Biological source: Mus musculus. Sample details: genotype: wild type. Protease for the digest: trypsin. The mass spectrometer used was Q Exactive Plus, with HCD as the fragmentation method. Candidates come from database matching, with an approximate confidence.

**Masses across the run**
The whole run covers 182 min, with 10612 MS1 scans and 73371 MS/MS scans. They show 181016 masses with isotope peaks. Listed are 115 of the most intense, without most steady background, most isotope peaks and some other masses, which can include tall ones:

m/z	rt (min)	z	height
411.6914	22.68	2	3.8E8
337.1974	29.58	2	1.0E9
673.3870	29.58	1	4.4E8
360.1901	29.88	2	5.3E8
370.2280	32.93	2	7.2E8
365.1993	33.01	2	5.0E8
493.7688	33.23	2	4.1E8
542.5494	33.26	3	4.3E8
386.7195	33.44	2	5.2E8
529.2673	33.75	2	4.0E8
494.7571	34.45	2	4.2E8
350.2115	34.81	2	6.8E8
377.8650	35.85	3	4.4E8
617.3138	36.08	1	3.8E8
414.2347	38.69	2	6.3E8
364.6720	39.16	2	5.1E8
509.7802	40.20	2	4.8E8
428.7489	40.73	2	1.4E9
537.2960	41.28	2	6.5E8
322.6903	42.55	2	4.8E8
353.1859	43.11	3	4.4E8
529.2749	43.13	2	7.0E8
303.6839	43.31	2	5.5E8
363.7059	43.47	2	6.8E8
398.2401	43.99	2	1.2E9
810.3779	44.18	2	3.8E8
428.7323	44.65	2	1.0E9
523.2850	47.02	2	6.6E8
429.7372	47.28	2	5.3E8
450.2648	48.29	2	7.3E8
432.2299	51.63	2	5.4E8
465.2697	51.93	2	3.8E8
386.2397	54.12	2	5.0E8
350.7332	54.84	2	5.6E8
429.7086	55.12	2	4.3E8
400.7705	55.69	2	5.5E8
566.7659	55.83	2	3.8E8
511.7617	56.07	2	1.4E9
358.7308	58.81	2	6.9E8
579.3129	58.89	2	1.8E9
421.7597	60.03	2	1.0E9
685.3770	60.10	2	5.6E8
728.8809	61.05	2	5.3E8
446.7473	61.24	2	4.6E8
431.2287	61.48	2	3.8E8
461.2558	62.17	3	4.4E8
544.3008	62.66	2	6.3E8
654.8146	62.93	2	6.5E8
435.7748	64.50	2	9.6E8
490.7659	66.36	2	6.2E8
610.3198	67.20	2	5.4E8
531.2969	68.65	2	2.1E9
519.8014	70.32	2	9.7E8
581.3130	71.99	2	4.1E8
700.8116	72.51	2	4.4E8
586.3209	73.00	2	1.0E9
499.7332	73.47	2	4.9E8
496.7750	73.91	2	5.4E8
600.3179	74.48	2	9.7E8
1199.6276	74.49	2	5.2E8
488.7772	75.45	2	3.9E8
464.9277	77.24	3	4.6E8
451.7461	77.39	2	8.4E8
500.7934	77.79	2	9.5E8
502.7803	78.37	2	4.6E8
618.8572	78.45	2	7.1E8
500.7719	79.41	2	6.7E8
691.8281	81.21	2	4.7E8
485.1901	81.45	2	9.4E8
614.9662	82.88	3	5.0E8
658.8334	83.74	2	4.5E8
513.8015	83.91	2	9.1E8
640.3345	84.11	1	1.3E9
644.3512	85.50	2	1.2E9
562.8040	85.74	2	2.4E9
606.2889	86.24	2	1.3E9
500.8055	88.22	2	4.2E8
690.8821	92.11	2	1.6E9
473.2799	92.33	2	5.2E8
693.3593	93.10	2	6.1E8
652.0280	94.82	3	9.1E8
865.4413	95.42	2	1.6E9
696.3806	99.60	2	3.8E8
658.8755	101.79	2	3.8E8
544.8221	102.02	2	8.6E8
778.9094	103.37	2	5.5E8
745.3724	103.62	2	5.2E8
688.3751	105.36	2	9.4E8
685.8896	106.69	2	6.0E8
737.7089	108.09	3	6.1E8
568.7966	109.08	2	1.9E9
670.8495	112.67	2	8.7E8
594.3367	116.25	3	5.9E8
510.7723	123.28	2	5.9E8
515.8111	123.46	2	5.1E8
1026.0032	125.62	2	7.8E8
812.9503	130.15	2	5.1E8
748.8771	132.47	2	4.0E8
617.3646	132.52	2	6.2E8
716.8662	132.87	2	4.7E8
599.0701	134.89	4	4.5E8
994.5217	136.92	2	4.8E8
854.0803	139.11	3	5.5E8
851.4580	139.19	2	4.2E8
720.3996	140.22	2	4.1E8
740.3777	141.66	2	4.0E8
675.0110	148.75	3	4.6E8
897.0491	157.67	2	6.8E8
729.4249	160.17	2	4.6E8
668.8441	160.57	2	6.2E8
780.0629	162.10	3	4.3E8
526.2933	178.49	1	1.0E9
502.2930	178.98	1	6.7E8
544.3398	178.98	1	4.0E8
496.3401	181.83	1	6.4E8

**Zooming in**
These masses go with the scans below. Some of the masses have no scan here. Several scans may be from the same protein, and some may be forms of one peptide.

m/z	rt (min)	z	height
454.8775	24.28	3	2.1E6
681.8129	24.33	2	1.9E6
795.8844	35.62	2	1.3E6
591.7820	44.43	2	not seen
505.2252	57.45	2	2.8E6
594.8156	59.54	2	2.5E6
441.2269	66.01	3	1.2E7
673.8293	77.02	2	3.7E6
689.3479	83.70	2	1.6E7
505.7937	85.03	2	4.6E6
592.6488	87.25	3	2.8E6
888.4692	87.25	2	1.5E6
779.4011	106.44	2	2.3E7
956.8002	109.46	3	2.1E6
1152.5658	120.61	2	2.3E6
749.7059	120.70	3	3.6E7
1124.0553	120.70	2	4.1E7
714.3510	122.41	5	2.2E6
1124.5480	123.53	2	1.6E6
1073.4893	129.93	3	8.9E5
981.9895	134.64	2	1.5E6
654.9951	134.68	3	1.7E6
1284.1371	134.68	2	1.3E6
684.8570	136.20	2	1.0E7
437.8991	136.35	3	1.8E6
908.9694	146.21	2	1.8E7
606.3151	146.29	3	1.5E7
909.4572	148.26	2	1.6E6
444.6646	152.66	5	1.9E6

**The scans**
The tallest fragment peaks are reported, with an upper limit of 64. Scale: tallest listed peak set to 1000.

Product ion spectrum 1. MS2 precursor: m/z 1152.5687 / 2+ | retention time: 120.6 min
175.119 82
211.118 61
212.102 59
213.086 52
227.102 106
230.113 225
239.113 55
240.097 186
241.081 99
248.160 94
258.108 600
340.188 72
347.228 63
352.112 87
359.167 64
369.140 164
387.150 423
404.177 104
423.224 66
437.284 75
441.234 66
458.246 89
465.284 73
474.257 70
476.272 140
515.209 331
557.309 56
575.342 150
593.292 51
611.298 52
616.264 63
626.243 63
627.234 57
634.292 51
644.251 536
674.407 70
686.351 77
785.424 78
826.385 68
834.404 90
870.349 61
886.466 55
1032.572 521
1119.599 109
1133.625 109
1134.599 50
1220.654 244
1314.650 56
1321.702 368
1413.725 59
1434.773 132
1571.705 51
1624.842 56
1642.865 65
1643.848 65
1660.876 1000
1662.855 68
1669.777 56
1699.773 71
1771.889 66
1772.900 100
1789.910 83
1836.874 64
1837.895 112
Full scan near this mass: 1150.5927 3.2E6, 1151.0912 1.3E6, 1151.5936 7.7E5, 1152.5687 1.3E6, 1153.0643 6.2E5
Interpreted peaks:
248.160 y_2
347.228 y_3
476.272 y_4
575.342 y_5
674.407 y_6
1032.572 y_9
1133.625 y_10
1220.654 y_11
1321.702 y_12
1434.773 y_13
1660.876 y_15
1789.910 y_16
258.108 b_2
387.150 b_3
515.209 b_4
644.251 b_5
870.349 b_7
1642.865 y_15-H2O
1643.848 y_15-NH3
1772.900 y_16-NH3
886.466 y_16-H2O²⁺
240.097 b_2-H2O
369.140 b_3-H2O
626.243 b_5-H2O
230.113 a_2
212.102 internal PN
227.102 internal EP
340.188 internal PEL
441.234 internal PELT
557.309 internal PNFVV
686.351 internal PNFVVE
What it could be:
1. (+57.02)-AEEQEPELTSTPNFVVEVTK | moderate, 65%
2. AE(+57.02)EQEPELTSTPNFVVEVTK | very low, 5%
The peaks do not settle the modification site.
Source protein: a variant or close relative of Complement component 1 Q subcomponent-binding protein, mitochondrial (C1qbp, O35658), if the peptide is right

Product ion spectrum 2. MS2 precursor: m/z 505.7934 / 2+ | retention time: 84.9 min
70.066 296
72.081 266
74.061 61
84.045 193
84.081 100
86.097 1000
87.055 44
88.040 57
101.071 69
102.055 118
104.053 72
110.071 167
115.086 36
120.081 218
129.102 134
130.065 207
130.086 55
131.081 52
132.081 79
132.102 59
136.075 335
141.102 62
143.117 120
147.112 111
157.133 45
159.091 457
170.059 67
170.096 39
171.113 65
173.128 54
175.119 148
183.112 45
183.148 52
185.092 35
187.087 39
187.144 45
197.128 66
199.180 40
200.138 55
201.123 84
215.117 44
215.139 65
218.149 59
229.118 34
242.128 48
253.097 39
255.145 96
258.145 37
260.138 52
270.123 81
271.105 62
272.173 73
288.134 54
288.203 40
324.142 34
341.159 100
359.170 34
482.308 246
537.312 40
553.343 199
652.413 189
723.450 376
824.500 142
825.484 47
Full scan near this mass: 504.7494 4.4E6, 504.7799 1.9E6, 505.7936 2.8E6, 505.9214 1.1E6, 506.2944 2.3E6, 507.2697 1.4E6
Interpreted peaks:
175.119 y_1
272.173 y_2
482.308 y_4
553.343 y_5
652.413 y_6
723.450 y_7
824.500 y_8
288.134 b_2
359.170 b_3
255.145 y_2-NH3
270.123 b_2-H2O
341.159 b_3-H2O
260.138 a_2
143.117 internal AV-CO
171.113 internal AV
70.066 imm P
72.081 imm V
74.061 imm T
86.097 imm L/I
159.091 imm W
What it could be:
1. WTAVAPLPR | very high, 99%
Source protein: Kelch repeat and BTB domain-containing protein 11 (Kbtbd11, Q8BNW9)

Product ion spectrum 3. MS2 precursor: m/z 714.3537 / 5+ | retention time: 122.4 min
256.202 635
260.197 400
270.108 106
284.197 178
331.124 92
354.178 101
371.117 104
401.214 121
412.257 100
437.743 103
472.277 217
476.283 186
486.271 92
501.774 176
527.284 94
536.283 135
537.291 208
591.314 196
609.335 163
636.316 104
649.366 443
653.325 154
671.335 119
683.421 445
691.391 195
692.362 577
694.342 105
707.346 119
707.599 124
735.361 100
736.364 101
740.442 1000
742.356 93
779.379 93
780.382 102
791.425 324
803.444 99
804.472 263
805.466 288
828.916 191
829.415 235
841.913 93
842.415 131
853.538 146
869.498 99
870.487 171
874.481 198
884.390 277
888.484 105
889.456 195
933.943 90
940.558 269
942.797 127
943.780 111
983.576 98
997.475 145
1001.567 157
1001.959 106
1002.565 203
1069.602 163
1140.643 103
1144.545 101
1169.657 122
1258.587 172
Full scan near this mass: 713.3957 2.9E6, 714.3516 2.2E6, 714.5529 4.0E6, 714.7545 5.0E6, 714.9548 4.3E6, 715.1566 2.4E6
Interpreted peaks:
260.197 y_2
472.277 y_4
609.335 y_5
884.390 y_7
997.475 y_8
1144.545 y_9
1258.587 y_10
1001.959 y_17²⁺
942.797 y_25³⁺
284.197 b_2
412.257 b_3
527.284 b_4
671.335 b_6
653.325 b_6-H2O
256.202 a_2
270.108 internal PDG
331.124 internal QDS
What it could be:
1. (+57.02)-LLQDSGAPDGTLNIIHGQHDAVNFIC(+57.02)DHPDIK | low, 40%
Source protein: Methylmalonate-semialdehyde/malonate-semialdehyde dehydrogenase [acylating], mitochondrial (Aldh6a1, Q9EQ20), if the peptide is right

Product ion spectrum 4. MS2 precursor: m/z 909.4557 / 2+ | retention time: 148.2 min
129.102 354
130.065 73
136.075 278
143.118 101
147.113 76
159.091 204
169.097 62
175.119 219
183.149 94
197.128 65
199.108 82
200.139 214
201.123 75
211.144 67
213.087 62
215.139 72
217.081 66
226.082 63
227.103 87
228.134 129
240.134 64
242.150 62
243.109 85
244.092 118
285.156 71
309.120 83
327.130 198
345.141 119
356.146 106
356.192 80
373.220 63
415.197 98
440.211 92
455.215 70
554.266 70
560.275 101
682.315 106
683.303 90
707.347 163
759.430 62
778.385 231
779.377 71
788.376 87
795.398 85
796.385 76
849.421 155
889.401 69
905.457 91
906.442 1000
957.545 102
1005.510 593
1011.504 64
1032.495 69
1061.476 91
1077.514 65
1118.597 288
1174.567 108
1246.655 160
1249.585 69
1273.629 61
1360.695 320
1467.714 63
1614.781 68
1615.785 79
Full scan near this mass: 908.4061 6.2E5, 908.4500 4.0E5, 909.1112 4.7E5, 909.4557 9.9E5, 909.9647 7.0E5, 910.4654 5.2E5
Interpreted peaks:
175.119 y_1
560.275 y_6
707.347 y_7
778.385 y_8
849.421 y_9
906.442 y_10
1005.510 y_11
1118.597 y_12
1246.655 y_13
1360.695 y_14
244.092 b_2
345.141 b_3
415.197 y_4-NH3
226.082 b_2-H2O
327.130 b_3-H2O
440.211 b_4-H2O
682.315 b_6-H2O
683.303 b_6-NH3
795.398 b_7-H2O
796.385 b_7-NH3
197.128 internal TL-H2O
200.139 internal LN-CO
215.139 internal TL
228.134 internal LN
242.150 internal QL
243.109 internal NQ
356.192 internal LNQ
What it could be:
1. ENTLNQLVGAAFGAAGQ(+0.98)R | high, 95%
Source protein: Methylmalonate-semialdehyde/malonate-semialdehyde dehydrogenase [acylating], mitochondrial (Aldh6a1, Q9EQ20)

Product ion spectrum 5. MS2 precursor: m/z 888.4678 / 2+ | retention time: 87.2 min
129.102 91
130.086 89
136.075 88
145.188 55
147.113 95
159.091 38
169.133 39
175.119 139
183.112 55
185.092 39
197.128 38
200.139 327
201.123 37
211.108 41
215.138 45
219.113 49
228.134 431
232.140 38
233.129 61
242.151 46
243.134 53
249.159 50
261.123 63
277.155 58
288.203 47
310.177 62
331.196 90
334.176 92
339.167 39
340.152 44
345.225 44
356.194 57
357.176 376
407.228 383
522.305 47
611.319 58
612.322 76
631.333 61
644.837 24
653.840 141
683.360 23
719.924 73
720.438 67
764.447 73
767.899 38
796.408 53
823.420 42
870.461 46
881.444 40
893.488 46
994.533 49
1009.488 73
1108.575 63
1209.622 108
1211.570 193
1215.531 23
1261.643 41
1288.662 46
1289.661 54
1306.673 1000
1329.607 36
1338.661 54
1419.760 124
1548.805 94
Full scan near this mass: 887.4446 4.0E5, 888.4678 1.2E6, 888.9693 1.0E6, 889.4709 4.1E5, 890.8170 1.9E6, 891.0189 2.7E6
Interpreted peaks:
147.113 y_1
331.196 y_3
881.444 y_8
1209.622 y_11
1338.661 y_12
767.899 y_14²⁺
796.408 y_15²⁺
242.151 b_3
129.102 y_1-H2O
130.086 y_1-NH3
What it could be:
1. ALGPVESLQGHLQDPSK | high, 90%
Source protein: Lethal(2) giant larvae protein homolog 1 (Llgl1, Q80Y17)

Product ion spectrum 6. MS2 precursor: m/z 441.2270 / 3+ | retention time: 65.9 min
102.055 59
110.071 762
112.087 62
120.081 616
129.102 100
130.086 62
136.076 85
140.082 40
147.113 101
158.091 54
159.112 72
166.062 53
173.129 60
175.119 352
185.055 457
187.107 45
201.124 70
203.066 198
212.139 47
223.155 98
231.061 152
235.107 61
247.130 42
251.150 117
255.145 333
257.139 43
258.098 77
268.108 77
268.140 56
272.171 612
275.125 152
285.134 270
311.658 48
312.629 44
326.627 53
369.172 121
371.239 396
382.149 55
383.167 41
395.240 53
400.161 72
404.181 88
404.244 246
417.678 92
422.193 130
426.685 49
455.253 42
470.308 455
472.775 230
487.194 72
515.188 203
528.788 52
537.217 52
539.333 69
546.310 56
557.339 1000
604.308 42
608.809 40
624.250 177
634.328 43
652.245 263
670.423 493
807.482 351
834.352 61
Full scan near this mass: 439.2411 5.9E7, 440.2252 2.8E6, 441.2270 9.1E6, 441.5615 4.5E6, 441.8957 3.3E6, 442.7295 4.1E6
Interpreted peaks:
175.119 y_1
272.171 y_2
371.239 y_3
470.308 y_4
557.339 y_5
670.423 y_6
807.482 y_7
404.244 y_7²⁺
472.775 y_8²⁺
546.310 y_9²⁺
231.061 b_2
515.188 b_4
258.098 b_4²⁺
652.245 b_5
326.627 b_5²⁺
383.167 b_6²⁺
426.685 b_7²⁺
158.091 y_1-NH3
255.145 y_2-NH3
539.333 y_5-H2O
395.240 y_7-H2O²⁺
834.352 b_7-H2O
417.678 b_7-H2O²⁺
203.066 a_2
487.194 a_4
624.250 a_5
159.112 internal SV-CO
173.129 internal LS-CO
187.107 internal SV
201.124 internal LS
223.155 internal HL-CO
247.130 internal HH-CO
251.150 internal HL
257.139 internal FH-CO
275.125 internal HH
285.134 internal FH
400.161 internal DFH
422.193 internal FHH
537.217 internal DFHH
110.071 imm H
112.087 imm R-NH3
120.081 imm F
What it could be:
1. DDFHHLSVVPR | very high, 99%
Source protein: Glutamate receptor ionotropic, NMDA 2B (Grin2b, Q01097)

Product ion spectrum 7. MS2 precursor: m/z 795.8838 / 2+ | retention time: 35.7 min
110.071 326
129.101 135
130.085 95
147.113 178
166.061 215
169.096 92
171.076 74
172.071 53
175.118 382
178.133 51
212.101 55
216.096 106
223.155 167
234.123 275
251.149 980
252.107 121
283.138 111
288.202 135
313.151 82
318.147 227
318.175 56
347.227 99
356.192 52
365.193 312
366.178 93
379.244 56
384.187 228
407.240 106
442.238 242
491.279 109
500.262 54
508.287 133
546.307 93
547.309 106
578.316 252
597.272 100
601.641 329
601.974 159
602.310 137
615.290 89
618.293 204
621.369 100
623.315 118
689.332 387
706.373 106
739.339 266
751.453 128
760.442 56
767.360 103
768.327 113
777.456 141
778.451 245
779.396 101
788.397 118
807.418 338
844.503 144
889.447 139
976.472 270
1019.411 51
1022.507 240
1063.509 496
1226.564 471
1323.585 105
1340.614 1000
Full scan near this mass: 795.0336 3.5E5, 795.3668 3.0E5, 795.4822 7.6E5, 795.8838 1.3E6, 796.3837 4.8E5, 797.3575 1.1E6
Interpreted peaks:
175.118 y_1
618.293 y_6
689.332 y_7
788.397 y_8
889.447 y_9
976.472 y_10
1063.509 y_11
1226.564 y_12
1340.614 y_13
739.339 y_14²⁺
251.149 b_2
365.193 b_3
615.290 b_5
1323.585 y_13-NH3
597.272 b_5-H2O
223.155 a_2
252.107 internal HN
356.192 internal VAGQ
110.071 imm H
What it could be:
1. LHNYSSTVAGQNSGR | very high, 99%
Source protein: Glutamate receptor ionotropic, NMDA 2B (Grin2b, Q01097)

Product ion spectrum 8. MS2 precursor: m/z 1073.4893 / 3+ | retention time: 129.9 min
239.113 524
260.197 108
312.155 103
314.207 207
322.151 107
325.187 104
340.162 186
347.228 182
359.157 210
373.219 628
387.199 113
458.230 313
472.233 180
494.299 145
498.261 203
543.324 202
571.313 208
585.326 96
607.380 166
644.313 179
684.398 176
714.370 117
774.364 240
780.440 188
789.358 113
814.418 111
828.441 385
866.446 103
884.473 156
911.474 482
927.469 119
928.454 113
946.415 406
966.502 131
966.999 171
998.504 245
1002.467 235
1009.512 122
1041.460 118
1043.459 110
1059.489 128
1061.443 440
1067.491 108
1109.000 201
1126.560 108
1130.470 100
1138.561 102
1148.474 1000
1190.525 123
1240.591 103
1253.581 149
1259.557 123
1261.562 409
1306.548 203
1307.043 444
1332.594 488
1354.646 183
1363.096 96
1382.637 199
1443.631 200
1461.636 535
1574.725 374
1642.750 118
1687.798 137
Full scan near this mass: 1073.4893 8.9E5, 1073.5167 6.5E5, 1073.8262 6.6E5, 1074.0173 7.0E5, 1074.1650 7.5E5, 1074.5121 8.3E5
Interpreted peaks:
260.197 y_2
347.228 y_3
494.299 y_4
607.380 y_5
1009.512 y_9
1138.561 y_10
1253.581 y_11
1382.637 y_12
1109.000 y_19²⁺
1190.525 y_20²⁺
314.207 b_3
1002.467 b_8
1642.750 b_14
1306.548 b_22²⁺
1363.096 b_23²⁺
1067.491 prec-H2O³⁺
1307.043 b_22²⁺ isotope
What it could be:
1. TLVLDC(+57.02)HYPEDEIGH(+57.02)EDEAESDIFSIK | very low, 25%
2. TLVLDC(+57.02)HYPE(+57.02)DEIGHEDEAESDIFSIK | very low, 5%
3. TLVLDC(+57.02)HYPED(+57.02)EIGHEDEAESDIFSIK | very low, 5%
The peaks do not settle the modification site.
Source protein: Complement component 1 Q subcomponent-binding protein, mitochondrial (C1qbp, O35658), if the peptide is right

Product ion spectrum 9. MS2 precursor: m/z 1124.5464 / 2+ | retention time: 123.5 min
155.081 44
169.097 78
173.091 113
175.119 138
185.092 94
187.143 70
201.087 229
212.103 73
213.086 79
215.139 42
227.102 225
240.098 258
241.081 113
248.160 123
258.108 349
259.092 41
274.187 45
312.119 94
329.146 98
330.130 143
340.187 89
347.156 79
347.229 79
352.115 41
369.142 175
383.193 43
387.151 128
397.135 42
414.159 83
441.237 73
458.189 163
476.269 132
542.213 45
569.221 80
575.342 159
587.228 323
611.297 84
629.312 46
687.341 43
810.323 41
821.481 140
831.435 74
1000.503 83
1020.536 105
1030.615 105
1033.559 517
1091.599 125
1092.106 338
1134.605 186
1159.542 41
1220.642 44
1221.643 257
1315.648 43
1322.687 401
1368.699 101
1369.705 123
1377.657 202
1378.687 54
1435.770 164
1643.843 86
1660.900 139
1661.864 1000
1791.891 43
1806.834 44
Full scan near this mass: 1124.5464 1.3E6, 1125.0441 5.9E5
Interpreted peaks:
248.160 y_2
347.229 y_3
476.269 y_4
575.342 y_5
821.481 y_7
1033.559 y_9
1134.605 y_10
1221.643 y_11
1322.687 y_12
1435.770 y_13
1661.864 y_15
831.435 y_15²⁺
201.087 b_2
330.130 b_3
458.189 b_4
587.228 b_5
1643.843 y_15-H2O
312.119 b_3-H2O
569.221 b_5-H2O
173.091 a_2
185.092 internal PN(+0.98)-CO
187.143 internal LT-CO
213.086 internal PN(+0.98)
215.139 internal LT
227.102 internal EP
240.098 internal EQ-H2O
241.081 internal EE-H2O
258.108 internal EQ
259.092 internal EE
340.187 internal PEL
369.142 internal EEQ-H2O
387.151 internal EEQ
441.237 internal PELT
629.312 internal PELTST
What it could be:
1. AEEQEPELTSTPN(+0.98)FVVEVTK | very high, 98%
Source protein: a variant or close relative of Complement component 1 Q subcomponent-binding protein, mitochondrial (C1qbp, O35658)

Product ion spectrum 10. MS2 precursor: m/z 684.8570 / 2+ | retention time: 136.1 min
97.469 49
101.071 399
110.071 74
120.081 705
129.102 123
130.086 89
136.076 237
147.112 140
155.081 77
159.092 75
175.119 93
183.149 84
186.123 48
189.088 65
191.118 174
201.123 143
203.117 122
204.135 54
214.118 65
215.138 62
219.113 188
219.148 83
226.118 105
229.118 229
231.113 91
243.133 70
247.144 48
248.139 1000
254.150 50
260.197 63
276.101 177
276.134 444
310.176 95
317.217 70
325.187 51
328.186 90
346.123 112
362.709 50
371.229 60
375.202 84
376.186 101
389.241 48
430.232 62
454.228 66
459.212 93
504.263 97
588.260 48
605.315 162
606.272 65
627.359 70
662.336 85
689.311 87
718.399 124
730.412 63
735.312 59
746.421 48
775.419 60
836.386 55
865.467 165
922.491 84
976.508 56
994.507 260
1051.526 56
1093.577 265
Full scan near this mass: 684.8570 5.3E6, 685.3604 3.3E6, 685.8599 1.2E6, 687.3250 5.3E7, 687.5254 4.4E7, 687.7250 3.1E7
Interpreted peaks: nothing assigned
What it could be: unknown

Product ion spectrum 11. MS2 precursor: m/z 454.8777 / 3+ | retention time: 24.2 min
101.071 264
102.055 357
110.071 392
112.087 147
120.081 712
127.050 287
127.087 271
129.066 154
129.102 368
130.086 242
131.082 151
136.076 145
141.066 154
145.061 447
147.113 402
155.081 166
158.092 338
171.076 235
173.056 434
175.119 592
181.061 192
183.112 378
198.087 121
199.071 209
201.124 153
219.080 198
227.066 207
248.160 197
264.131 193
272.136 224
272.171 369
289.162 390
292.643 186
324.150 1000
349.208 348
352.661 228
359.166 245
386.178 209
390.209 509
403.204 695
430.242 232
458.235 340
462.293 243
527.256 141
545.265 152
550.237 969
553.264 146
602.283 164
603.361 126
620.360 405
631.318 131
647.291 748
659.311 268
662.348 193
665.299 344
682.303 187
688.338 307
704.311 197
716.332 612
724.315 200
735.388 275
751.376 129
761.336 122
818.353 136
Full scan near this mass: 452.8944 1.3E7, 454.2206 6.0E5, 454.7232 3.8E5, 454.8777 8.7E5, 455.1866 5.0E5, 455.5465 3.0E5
Interpreted peaks:
175.119 y_1
289.162 y_2
390.209 y_3
550.237 y_4
647.291 y_5
324.150 y_5²⁺
704.311 y_6
352.661 y_6²⁺
761.336 y_7
818.353 y_8
272.136 b_2
359.166 b_3
458.235 b_4
545.265 b_5
602.283 b_6
659.311 b_7
716.332 b_8
158.092 y_1-NH3
527.256 b_5-H2O
264.131 b_5-H2O²⁺
292.643 b_6-H2O²⁺
430.242 a_4
631.318 a_7
688.338 a_8
127.050 internal SG-H2O
127.087 internal GP-CO
145.061 internal SG
155.081 internal GP
112.087 imm R-NH3
What it could be:
1. RDSVSGGGPC(+57.02)TNR | very high, 99%
Source protein: Glutamate receptor ionotropic, NMDA 2B (Grin2b, Q01097)
Likely co-fragmented peptide: DGDGTITTK, charge 2, m/z 454.22; its peaks: y_1 147.113, b_2 173.056, y_2 248.160, y_3 349.208, y_4 462.293, y_6 620.360, y_7 735.388

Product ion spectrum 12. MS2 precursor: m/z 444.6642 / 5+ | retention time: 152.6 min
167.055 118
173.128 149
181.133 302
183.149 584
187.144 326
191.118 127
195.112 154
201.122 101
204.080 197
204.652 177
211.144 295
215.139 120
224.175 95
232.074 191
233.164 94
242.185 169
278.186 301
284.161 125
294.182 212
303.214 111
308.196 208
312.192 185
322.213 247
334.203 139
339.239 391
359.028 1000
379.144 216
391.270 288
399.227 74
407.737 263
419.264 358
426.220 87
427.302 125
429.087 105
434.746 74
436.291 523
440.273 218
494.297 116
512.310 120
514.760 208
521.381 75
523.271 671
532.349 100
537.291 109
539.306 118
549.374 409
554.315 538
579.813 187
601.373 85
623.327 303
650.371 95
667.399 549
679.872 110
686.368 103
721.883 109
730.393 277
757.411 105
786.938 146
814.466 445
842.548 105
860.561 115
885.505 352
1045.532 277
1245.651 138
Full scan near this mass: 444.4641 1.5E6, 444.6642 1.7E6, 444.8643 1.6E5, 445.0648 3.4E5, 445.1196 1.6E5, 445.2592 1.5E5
Interpreted peaks:
303.214 y_2
440.273 y_3
554.315 y_4
667.399 y_5
334.203 y_5²⁺
814.466 y_6
407.737 y_6²⁺
885.505 y_7
1045.532 y_8
523.271 y_8²⁺
579.813 y_9²⁺
1245.651 y_10
623.327 y_10²⁺
679.872 y_11²⁺
730.393 y_12²⁺
786.938 y_13²⁺
242.185 b_2
339.239 b_3
436.291 b_4
549.374 b_5
860.561 b_8
537.291 y_4-NH3
650.371 y_5-NH3
399.227 y_6-NH3²⁺
434.746 y_7-NH3²⁺
514.760 y_8-NH3²⁺
721.883 y_12-NH3²⁺
224.175 b_2-H2O
322.213 b_3-NH3
419.264 b_4-NH3
532.349 b_5-NH3
842.548 b_8-H2O
521.381 a_5
173.128 internal LS-CO
183.149 internal LP-CO
187.144 internal LT-CO
195.112 internal PP
201.122 internal LS
204.080 internal C(+57.02)A-CO
211.144 internal LP
215.139 internal LT
232.074 internal C(+57.02)A
294.182 internal PLT-H2O
308.196 internal LPP
312.192 internal PLT
379.144 internal C(+57.02)AF
512.310 internal PLTLS
What it could be:
1. KLPPLPLTLSLC(+57.02)AFLNHRK isolated at M+1 | very high, 99%
Source protein: Mitochondrial import receptor subunit TOM40 homolog (Tomm40, Q9QYA2)

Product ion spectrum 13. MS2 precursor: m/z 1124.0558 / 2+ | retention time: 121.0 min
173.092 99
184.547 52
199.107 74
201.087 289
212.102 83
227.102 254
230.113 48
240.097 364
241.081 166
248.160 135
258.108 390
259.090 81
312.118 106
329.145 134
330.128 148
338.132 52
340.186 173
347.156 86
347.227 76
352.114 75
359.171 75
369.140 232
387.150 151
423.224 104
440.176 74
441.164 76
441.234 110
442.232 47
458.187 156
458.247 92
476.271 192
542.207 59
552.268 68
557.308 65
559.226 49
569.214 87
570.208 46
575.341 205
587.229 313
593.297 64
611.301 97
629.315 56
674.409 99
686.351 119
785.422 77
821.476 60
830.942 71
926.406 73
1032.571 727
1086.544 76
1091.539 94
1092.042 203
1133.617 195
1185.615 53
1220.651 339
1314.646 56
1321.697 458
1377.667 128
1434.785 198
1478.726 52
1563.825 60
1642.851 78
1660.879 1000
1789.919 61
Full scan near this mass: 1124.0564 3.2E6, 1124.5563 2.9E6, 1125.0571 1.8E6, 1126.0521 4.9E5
Against scan 9, the neutral mass is about 0.98 Da lighter. Shared peaks include scan 9's b_3, b_4, b_5, y_2, y_3, y_4, y_5 and y_7. Shifted by that mass: that scan's y_9 to 1032.571, y_10 to 1133.617, y_11 to 1220.651, y_12 to 1321.697, y_13 to 1434.785.
Interpreted peaks:
248.160 y_2
347.227 y_3
476.271 y_4
575.341 y_5
674.409 y_6
821.476 y_7
1032.571 y_9
1133.617 y_10
1220.651 y_11
1321.697 y_12
1434.785 y_13
1563.825 y_14
1660.879 y_15
830.942 y_15²⁺
1789.919 y_16
201.087 b_2
330.128 b_3
458.187 b_4
587.229 b_5
926.406 b_8
312.118 b_3-H2O
440.176 b_4-H2O
441.164 b_4-NH3
569.214 b_5-H2O
570.208 b_5-NH3
173.092 a_2
199.107 internal TP
212.102 internal PN
227.102 internal EP
230.113 internal EQ-CO
240.097 internal EQ-H2O
241.081 internal EE-H2O
258.108 internal EQ
259.090 internal EE
340.186 internal PEL
359.171 internal PNF
369.140 internal EEQ-H2O
387.150 internal EEQ
441.234 internal PELT
557.308 internal PNFVV
629.315 internal PELTST
686.351 internal PNFVVE
What it could be:
1. AEEQEPELTSTPNFVVEVTK | very high, 99%
Source protein: a variant or close relative of Complement component 1 Q subcomponent-binding protein, mitochondrial (C1qbp, O35658)

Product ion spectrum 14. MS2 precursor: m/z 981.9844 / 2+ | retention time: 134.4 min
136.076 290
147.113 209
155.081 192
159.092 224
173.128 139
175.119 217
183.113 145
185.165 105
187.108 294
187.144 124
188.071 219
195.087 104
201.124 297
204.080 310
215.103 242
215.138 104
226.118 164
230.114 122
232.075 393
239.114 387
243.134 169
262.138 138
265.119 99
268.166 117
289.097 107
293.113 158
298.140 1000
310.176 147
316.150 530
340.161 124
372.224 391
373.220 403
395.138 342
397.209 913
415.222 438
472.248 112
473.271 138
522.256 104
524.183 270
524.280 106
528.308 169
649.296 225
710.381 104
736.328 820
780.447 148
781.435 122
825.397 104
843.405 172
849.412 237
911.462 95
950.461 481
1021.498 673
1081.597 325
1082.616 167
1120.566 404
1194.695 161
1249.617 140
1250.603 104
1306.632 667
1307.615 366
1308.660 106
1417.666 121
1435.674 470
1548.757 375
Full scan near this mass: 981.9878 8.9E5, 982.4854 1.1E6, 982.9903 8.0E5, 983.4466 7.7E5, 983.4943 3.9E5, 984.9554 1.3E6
Interpreted peaks:
147.113 y_1
262.138 y_2
649.296 y_5
736.328 y_6
849.412 y_7
950.461 y_8
1021.498 y_9
1120.566 y_10
1249.617 y_11
1306.632 y_12
1435.674 y_13
1548.757 y_14
215.103 b_2
316.150 b_3
415.222 b_4
528.308 b_5
843.405 b_8
1417.666 y_13-H2O
298.140 b_3-H2O
397.209 b_4-H2O
825.397 b_8-H2O
187.108 a_2
173.128 internal VT-CO
183.113 internal VT-H2O
187.144 internal TI-CO
201.124 internal VT
215.138 internal TI
243.134 internal IE
289.097 internal C(+57.02)Q
What it could be:
1. DVTVIEGEVATISC(+57.02)QVN(+0.98)K | very high, 98%
Source protein: Cell adhesion molecule 1 (Cadm1, Q8R5M8)

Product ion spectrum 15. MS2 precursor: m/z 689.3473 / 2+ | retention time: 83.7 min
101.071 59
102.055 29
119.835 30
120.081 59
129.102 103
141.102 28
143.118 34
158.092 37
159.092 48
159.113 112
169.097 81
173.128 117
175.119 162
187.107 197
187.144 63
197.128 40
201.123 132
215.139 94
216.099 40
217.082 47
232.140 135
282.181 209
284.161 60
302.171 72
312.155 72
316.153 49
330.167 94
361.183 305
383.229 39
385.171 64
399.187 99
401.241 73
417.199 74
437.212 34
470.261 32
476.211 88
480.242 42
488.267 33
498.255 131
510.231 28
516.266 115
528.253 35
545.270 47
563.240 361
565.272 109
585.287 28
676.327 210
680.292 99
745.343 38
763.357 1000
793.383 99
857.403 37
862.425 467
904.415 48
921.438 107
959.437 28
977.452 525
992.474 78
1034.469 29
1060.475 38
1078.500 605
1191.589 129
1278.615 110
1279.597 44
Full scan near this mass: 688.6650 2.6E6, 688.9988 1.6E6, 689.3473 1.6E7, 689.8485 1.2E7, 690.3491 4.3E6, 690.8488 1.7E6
Interpreted peaks:
175.119 y_1
232.140 y_2
361.183 y_3
476.211 y_4
563.240 y_5
676.327 y_6
763.357 y_7
862.425 y_8
977.452 y_9
1078.500 y_10
1191.589 y_11
1278.615 y_12
187.107 b_2
401.241 b_4
516.266 b_5
158.092 y_1-NH3
745.343 y_7-H2O
959.437 y_9-H2O
169.097 b_2-H2O
282.181 b_3-H2O
383.229 b_4-H2O
498.255 b_5-H2O
159.113 a_2
173.128 internal SL-CO
187.144 internal LT-CO
197.128 internal LT-H2O
201.123 internal SL
215.139 internal LT
217.082 internal TN(+0.98)
284.161 internal SLT-H2O
302.171 internal SLT
312.155 internal LTN(+0.98)-H2O
316.153 internal TN(+0.98)V
330.167 internal LTN(+0.98)
417.199 internal SLTN(+0.98)
102.055 imm E
What it could be:
1. VSLTN(+0.98)VSISDEGR | very high, 99%
Source protein: Cell adhesion molecule 1 (Cadm1, Q8R5M8)

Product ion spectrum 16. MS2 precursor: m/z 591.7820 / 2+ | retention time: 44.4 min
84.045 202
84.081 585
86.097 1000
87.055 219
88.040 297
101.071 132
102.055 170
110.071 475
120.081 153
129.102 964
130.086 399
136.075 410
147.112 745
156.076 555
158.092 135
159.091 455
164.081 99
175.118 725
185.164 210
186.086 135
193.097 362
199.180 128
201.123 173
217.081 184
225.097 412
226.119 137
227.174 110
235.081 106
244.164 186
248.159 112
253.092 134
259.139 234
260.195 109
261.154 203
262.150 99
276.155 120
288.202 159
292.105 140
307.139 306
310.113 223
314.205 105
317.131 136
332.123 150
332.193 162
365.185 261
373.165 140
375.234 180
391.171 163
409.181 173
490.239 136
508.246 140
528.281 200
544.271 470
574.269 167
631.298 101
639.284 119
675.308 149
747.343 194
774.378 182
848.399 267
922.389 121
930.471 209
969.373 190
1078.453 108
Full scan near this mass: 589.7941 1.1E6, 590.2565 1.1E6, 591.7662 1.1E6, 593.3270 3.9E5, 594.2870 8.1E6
Interpreted peaks:
147.112 y_1
261.154 y_2
332.193 y_3
544.271 y_5
675.308 y_6
774.378 y_7
930.471 y_9
253.092 b_2
310.113 b_3
409.181 b_4
508.246 b_5
639.284 b_6
129.102 y_1-H2O
130.086 y_1-NH3
235.081 b_2-H2O
292.105 b_3-H2O
391.171 b_4-H2O
490.239 b_5-H2O
88.040 a_1
225.097 a_2
84.081 imm K-NH3
87.055 imm N
110.071 imm H
What it could be:
1. N(+0.98)HGVVMPDANK | very high, 99%
Source protein: Methylmalonate-semialdehyde/malonate-semialdehyde dehydrogenase [acylating], mitochondrial (Aldh6a1, Q9EQ20)

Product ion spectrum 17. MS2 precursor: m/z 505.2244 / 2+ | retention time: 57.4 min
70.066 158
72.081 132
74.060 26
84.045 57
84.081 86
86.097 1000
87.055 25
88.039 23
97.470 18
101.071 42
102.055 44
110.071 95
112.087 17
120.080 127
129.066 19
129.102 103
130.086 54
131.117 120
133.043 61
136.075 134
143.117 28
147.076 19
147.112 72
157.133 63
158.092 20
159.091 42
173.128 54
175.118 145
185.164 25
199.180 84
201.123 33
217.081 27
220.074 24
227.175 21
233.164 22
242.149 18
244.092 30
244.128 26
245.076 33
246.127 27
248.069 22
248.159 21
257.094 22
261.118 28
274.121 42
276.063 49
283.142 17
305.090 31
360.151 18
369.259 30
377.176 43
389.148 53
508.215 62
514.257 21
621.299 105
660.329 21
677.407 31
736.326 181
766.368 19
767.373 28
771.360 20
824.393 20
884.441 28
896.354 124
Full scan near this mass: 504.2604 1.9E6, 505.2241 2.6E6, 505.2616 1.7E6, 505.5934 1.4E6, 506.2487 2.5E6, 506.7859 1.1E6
Interpreted peaks:
175.118 y_1
377.176 y_3
508.215 y_4
621.299 y_5
736.326 y_6
896.354 y_7
274.121 b_2
389.148 b_3
158.092 y_1-NH3
360.151 y_3-NH3
246.127 a_2
248.069 internal C(+57.02)D-CO
276.063 internal C(+57.02)D
86.097 imm L/I
88.039 imm D
112.087 imm R-NH3
133.043 imm C(cam)
What it could be:
1. IC(+57.02)DLMSDR | very high, 99%
Source protein: Glutamate receptor ionotropic, NMDA 2B (Grin2b, Q01097)

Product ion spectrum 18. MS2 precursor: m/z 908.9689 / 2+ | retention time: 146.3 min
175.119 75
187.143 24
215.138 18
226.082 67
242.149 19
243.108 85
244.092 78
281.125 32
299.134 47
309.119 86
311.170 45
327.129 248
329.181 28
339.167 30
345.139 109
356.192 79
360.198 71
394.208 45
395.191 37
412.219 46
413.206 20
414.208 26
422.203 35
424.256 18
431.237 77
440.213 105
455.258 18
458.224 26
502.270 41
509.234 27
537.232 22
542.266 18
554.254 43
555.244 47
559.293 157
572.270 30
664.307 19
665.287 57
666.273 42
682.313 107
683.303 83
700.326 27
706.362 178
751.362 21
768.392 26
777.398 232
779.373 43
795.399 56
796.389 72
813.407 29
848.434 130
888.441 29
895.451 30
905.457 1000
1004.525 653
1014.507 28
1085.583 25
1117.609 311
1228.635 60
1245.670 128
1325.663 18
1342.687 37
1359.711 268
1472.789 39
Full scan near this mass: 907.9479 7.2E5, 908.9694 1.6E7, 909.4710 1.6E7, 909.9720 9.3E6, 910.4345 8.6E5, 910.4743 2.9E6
Relative to scan 4, the neutral mass is about 0.97 Da lighter. Shared peaks include scan 4's b_2, b_3 and y_1. Moved by the same mass: that scan's y_6 to 559.293, y_7 to 706.362, y_8 to 777.398, y_9 to 848.434, y_10 to 905.457.
Interpreted peaks:
175.119 y_1
360.198 y_3
431.237 y_4
502.270 y_5
559.293 y_6
706.362 y_7
777.398 y_8
848.434 y_9
905.457 y_10
1004.525 y_11
1117.609 y_12
1245.670 y_13
1359.711 y_14
1472.789 y_15
244.092 b_2
345.139 b_3
458.224 b_4
572.270 b_5
700.326 b_6
813.407 b_7
414.208 y_4-NH3
542.266 y_6-NH3
1228.635 y_13-NH3
1342.687 y_14-NH3
226.082 b_2-H2O
327.129 b_3-H2O
440.213 b_4-H2O
554.254 b_5-H2O
555.244 b_5-NH3
682.313 b_6-H2O
683.303 b_6-NH3
795.399 b_7-H2O
796.389 b_7-NH3
895.451 b_8-NH3
187.143 internal TL-CO
215.138 internal TL
242.149 internal QL
243.108 internal NQ
311.170 internal NTL-H2O
329.181 internal NTL
356.192 internal LNQ
455.258 internal NQLV
What it could be:
1. ENTLNQLVGAAFGAAGQR | very high, 99%
Source protein: Methylmalonate-semialdehyde/malonate-semialdehyde dehydrogenase [acylating], mitochondrial (Aldh6a1, Q9EQ20)

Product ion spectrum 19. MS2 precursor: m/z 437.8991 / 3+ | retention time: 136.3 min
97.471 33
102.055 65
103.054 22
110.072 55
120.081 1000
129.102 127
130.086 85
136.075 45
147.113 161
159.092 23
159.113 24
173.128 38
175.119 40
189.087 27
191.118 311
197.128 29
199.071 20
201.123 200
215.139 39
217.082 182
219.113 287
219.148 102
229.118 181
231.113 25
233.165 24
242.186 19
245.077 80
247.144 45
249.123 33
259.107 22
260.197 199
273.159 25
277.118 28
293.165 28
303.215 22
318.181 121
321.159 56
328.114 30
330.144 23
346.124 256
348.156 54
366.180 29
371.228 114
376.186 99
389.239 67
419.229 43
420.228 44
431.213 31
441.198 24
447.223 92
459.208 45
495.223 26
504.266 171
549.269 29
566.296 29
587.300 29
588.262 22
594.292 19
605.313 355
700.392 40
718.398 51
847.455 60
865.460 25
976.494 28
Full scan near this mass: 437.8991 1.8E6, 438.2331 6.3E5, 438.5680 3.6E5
Interpreted peaks:
147.113 y_1
260.197 y_2
389.239 y_3
504.266 y_4
605.313 y_5
718.398 y_6
865.460 y_7
219.113 b_2
318.181 b_3
447.223 b_4
594.292 b_5
129.102 y_1-H2O
130.086 y_1-NH3
242.186 y_2-H2O
371.228 y_3-H2O
587.300 y_5-H2O
700.392 y_6-H2O
847.455 y_7-H2O
976.494 y_8-H2O
191.118 a_2
419.229 a_4
566.296 a_5
189.087 internal TD-CO
197.128 internal LT-H2O
199.071 internal TD-H2O
201.123 internal VE-CO
215.139 internal LT
217.082 internal TD
219.148 internal FV-CO
229.118 internal VE
245.077 internal DE
247.144 internal FV
249.123 internal EF-CO
259.107 internal EF-H2O
277.118 internal EF
328.114 internal TDE-H2O
346.124 internal TDE
376.186 internal FVE
459.208 internal LTDE
102.055 imm E
120.081 imm F
What it could be:
1. AFVEFLTDEIK | very high, 99%
Source protein: Complement component 1 Q subcomponent-binding protein, mitochondrial (C1qbp, O35658)

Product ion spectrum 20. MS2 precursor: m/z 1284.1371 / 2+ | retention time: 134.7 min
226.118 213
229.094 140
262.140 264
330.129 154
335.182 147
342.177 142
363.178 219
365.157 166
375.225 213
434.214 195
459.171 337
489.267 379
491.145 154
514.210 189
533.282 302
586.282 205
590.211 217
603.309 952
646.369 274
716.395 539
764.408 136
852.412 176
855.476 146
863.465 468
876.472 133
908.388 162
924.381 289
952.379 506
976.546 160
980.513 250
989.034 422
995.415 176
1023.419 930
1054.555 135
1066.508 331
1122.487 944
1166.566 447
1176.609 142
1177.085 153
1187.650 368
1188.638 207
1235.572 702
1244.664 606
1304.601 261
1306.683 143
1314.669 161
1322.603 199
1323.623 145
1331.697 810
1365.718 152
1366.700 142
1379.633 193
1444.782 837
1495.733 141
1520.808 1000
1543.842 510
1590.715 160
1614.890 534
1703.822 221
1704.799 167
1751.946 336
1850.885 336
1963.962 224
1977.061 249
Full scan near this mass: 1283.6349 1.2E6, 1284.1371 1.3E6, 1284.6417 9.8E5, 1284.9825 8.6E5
Interpreted peaks:
262.140 y_2
375.225 y_3
489.267 y_4
603.309 y_5
716.395 y_6
863.465 y_7
976.546 y_8
1187.650 y_10
1244.664 y_11
1331.697 y_12
1444.782 y_13
1543.842 y_14
1614.890 y_15
1751.946 y_16
876.472 y_16²⁺
1977.061 y_18
989.034 y_18²⁺
1054.555 y_19²⁺
330.129 b_3
459.171 b_4
590.211 b_5
952.379 b_8
1023.419 b_9
1122.487 b_10
1235.572 b_11
1322.603 b_12
1379.633 b_13
1590.715 b_15
1703.822 b_16
852.412 b_16²⁺
1850.885 b_17
1963.962 b_18
586.282 y_5-NH3
1314.669 y_12-NH3
980.513 y_18-NH3²⁺
1304.601 b_12-H2O
226.118 internal PQ
229.094 internal NN
342.177 internal INN
363.178 internal PQH
434.214 internal PQHA
491.145 internal DDEM
533.282 internal PQHAV
646.369 internal PQHAVL
What it could be:
1. VDDEMPQHAVLSGPNLFINNLN(+0.98)K isolated at M+1 | high, 90%
Source protein: Cell adhesion molecule 1 (Cadm1, Q8R5M8)

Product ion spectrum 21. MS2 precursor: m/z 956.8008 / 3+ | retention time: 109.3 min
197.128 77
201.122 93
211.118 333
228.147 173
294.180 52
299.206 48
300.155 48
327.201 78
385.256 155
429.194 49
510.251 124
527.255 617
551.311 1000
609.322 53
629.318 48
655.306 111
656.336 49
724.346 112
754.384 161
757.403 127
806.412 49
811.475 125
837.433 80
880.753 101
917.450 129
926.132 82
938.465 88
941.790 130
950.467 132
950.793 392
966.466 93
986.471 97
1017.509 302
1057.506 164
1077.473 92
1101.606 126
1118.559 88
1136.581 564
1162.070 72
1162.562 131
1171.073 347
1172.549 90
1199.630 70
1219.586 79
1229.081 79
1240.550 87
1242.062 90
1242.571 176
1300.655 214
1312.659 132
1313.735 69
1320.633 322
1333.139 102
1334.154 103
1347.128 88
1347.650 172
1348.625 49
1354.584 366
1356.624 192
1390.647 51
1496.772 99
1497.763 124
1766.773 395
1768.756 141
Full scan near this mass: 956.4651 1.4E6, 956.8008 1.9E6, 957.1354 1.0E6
Interpreted peaks:
385.256 y_3
1101.606 y_9
551.311 y_9²⁺
757.403 y_13²⁺
1057.506 y_17²⁺
1171.073 y_19²⁺
1320.633 y_22²⁺
880.753 y_22³⁺
228.147 b_2
527.255 b_5
655.306 b_6
754.384 b_7
917.450 b_8
1077.473 b_9
1240.550 b_10
1354.584 b_11
1766.773 b_15
1242.062 b_21²⁺
1347.128 b_23²⁺
811.475 y_7-NH3
1199.630 y_10-NH3
1300.655 y_11-NH3
1496.772 y_13-NH3
1162.070 y_19-H2O²⁺
1162.562 y_19-NH3²⁺
1219.586 y_20-H2O²⁺
211.118 b_2-NH3
950.467 prec-H2O³⁺
950.793 prec-NH3³⁺
197.128 internal PV
201.122 internal VT
1242.571 b_21²⁺ isotope
1497.763 y_13-NH3 isotope
What it could be:
1. ARPSDQVYC(+57.02)YNPVTDSWSTVRPLR isolated at M+1 | high, 90%
Source protein: Kelch repeat and BTB domain-containing protein 11 (Kbtbd11, Q8BNW9)

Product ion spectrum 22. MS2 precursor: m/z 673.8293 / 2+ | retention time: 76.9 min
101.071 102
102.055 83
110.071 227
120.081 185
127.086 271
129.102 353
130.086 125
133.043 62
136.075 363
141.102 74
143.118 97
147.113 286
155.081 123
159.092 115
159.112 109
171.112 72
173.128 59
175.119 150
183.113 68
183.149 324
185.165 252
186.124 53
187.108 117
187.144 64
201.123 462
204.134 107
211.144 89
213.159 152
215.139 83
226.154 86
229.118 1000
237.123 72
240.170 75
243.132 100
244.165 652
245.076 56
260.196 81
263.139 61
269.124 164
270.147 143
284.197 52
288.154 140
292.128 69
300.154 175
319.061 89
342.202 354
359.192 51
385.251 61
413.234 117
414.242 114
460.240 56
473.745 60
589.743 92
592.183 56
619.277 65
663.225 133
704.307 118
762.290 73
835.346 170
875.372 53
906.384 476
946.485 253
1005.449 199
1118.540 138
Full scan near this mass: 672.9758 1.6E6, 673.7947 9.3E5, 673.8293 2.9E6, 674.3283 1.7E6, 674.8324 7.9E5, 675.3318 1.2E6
Interpreted peaks:
147.113 y_1
244.165 y_2
359.192 y_3
460.240 y_4
704.307 y_6
835.346 y_7
906.384 y_8
1005.449 y_9
1118.540 y_10
229.118 b_2
342.202 b_3
129.102 y_1-H2O
130.086 y_1-NH3
226.154 y_2-H2O
201.123 a_2
284.197 internal LVA
102.055 imm E
What it could be:
1. VELVAMN(+0.98)ETDPK | high, 95%
Source protein: Glutamate receptor ionotropic, NMDA 2B (Grin2b, Q01097)

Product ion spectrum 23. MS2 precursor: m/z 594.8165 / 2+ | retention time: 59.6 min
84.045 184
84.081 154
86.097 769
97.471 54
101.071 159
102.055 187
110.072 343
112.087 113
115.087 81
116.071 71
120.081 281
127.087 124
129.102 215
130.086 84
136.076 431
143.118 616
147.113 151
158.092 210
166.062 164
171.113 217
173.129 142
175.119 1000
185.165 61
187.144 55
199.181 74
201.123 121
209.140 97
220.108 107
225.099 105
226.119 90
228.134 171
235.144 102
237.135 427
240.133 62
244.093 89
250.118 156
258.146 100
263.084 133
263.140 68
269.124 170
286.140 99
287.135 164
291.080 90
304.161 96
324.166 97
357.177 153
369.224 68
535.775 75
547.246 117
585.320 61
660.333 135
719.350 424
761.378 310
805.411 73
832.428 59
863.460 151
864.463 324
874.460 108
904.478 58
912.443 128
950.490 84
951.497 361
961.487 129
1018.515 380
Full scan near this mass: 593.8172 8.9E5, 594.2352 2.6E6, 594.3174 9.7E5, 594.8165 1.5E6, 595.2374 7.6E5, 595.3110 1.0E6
Interpreted peaks:
175.119 y_1
304.161 y_2
547.246 y_4
660.333 y_5
761.378 y_6
874.460 y_7
961.487 y_8
1018.515 y_9
171.113 b_2
228.134 b_3
158.092 y_1-NH3
287.135 y_2-NH3
143.118 a_2
240.133 internal GSL-H2O
258.146 internal GSL
357.177 internal INE
84.045 imm E-H2O
86.097 imm L/I
102.055 imm E
112.087 imm R-NH3
What it could be:
1. AVGSLTINEER | very high, 99%
Source protein: Glutamate receptor ionotropic, NMDA 2B (Grin2b, Q01097) (or a close relative)

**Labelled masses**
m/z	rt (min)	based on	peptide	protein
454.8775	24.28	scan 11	RDSVSGGGPC(+57.02)TNR	Grin2b
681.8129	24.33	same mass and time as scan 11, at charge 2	RDSVSGGGPC(+57.02)TNR	Grin2b
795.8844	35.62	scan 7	LHNYSSTVAGQNSGR	Grin2b
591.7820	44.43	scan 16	N(+0.98)HGVVMPDANK	Aldh6a1
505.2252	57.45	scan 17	IC(+57.02)DLMSDR	Grin2b
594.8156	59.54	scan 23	AVGSLTINEER	Grin2b (or a close relative)
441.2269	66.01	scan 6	DDFHHLSVVPR	Grin2b
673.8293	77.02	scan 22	VELVAMN(+0.98)ETDPK	Grin2b
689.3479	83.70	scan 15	VSLTN(+0.98)VSISDEGR	Cadm1
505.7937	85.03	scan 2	WTAVAPLPR	Kbtbd11
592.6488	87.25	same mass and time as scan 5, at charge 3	ALGPVESLQGHLQDPSK	Llgl1
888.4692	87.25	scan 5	ALGPVESLQGHLQDPSK	Llgl1
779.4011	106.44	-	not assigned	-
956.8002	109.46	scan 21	ARPSDQVYC(+57.02)YNPVTDSWSTVRPLR isolated at M+1	Kbtbd11
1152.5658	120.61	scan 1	(+57.02)-AEEQEPELTSTPNFVVEVTK (uncertain)	a variant or close relative of C1qbp, if the peptide is right
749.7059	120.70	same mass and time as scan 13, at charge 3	AEEQEPELTSTPNFVVEVTK	a variant or close relative of C1qbp
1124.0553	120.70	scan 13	AEEQEPELTSTPNFVVEVTK	a variant or close relative of C1qbp
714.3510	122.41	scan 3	(+57.02)-LLQDSGAPDGTLNIIHGQHDAVNFIC(+57.02)DHPDIK (only a guess)	Aldh6a1, if the peptide is right
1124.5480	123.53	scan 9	AEEQEPELTSTPN(+0.98)FVVEVTK	a variant or close relative of C1qbp
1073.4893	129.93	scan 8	TLVLDC(+57.02)HYPEDEIGH(+57.02)EDEAESDIFSIK (only a guess)	C1qbp, if the peptide is right
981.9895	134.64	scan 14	DVTVIEGEVATISC(+57.02)QVN(+0.98)K	Cadm1
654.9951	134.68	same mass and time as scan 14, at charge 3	DVTVIEGEVATISC(+57.02)QVN(+0.98)K	Cadm1
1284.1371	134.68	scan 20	VDDEMPQHAVLSGPNLFINNLN(+0.98)K isolated at M+1	Cadm1
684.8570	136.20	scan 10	not assigned	-
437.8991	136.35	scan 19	AFVEFLTDEIK	C1qbp
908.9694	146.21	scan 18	ENTLNQLVGAAFGAAGQR	Aldh6a1
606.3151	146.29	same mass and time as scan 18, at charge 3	ENTLNQLVGAAFGAAGQR	Aldh6a1
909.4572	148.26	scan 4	ENTLNQLVGAAFGAAGQ(+0.98)R	Aldh6a1
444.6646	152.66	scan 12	KLPPLPLTLSLC(+57.02)AFLNHRK isolated at M+1	Tomm40

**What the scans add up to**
- Scans 2 and 21: 2 peptides of Kelch repeat and BTB domain-containing protein 11 (Kbtbd11, Q8BNW9). These scans cover residues 382-405 and 441-449 of its 633 residues.
- Scans 4, 16 and 18: 2 peptides of Methylmalonate-semialdehyde/malonate-semialdehyde dehydrogenase [acylating], mitochondrial (Aldh6a1, Q9EQ20). These scans cover residues 288-316 of its 535 residues. Scan 3 may belong here too.
- Scans 6, 7, 11, 17, 22 and 23: 6 peptides of Glutamate receptor ionotropic, NMDA 2B (Grin2b, Q01097). These scans cover residues 57-79, 85-92, 509-519, 1164-1176 and 1222-1236 of its 1482 residues. 1 of the peptides could also come from a close relative.
- Scans 9, 13 and 19: 2 peptides of Complement component 1 Q subcomponent-binding protein, mitochondrial (C1qbp, O35658) or of its close relatives. Scans 1 and 8 may belong here too.
- Scans 14, 15 and 20: 3 peptides of Cell adhesion molecule 1 (Cadm1, Q8R5M8). These scans cover residues 54-71, 112-124 and 286-308 of its 456 residues.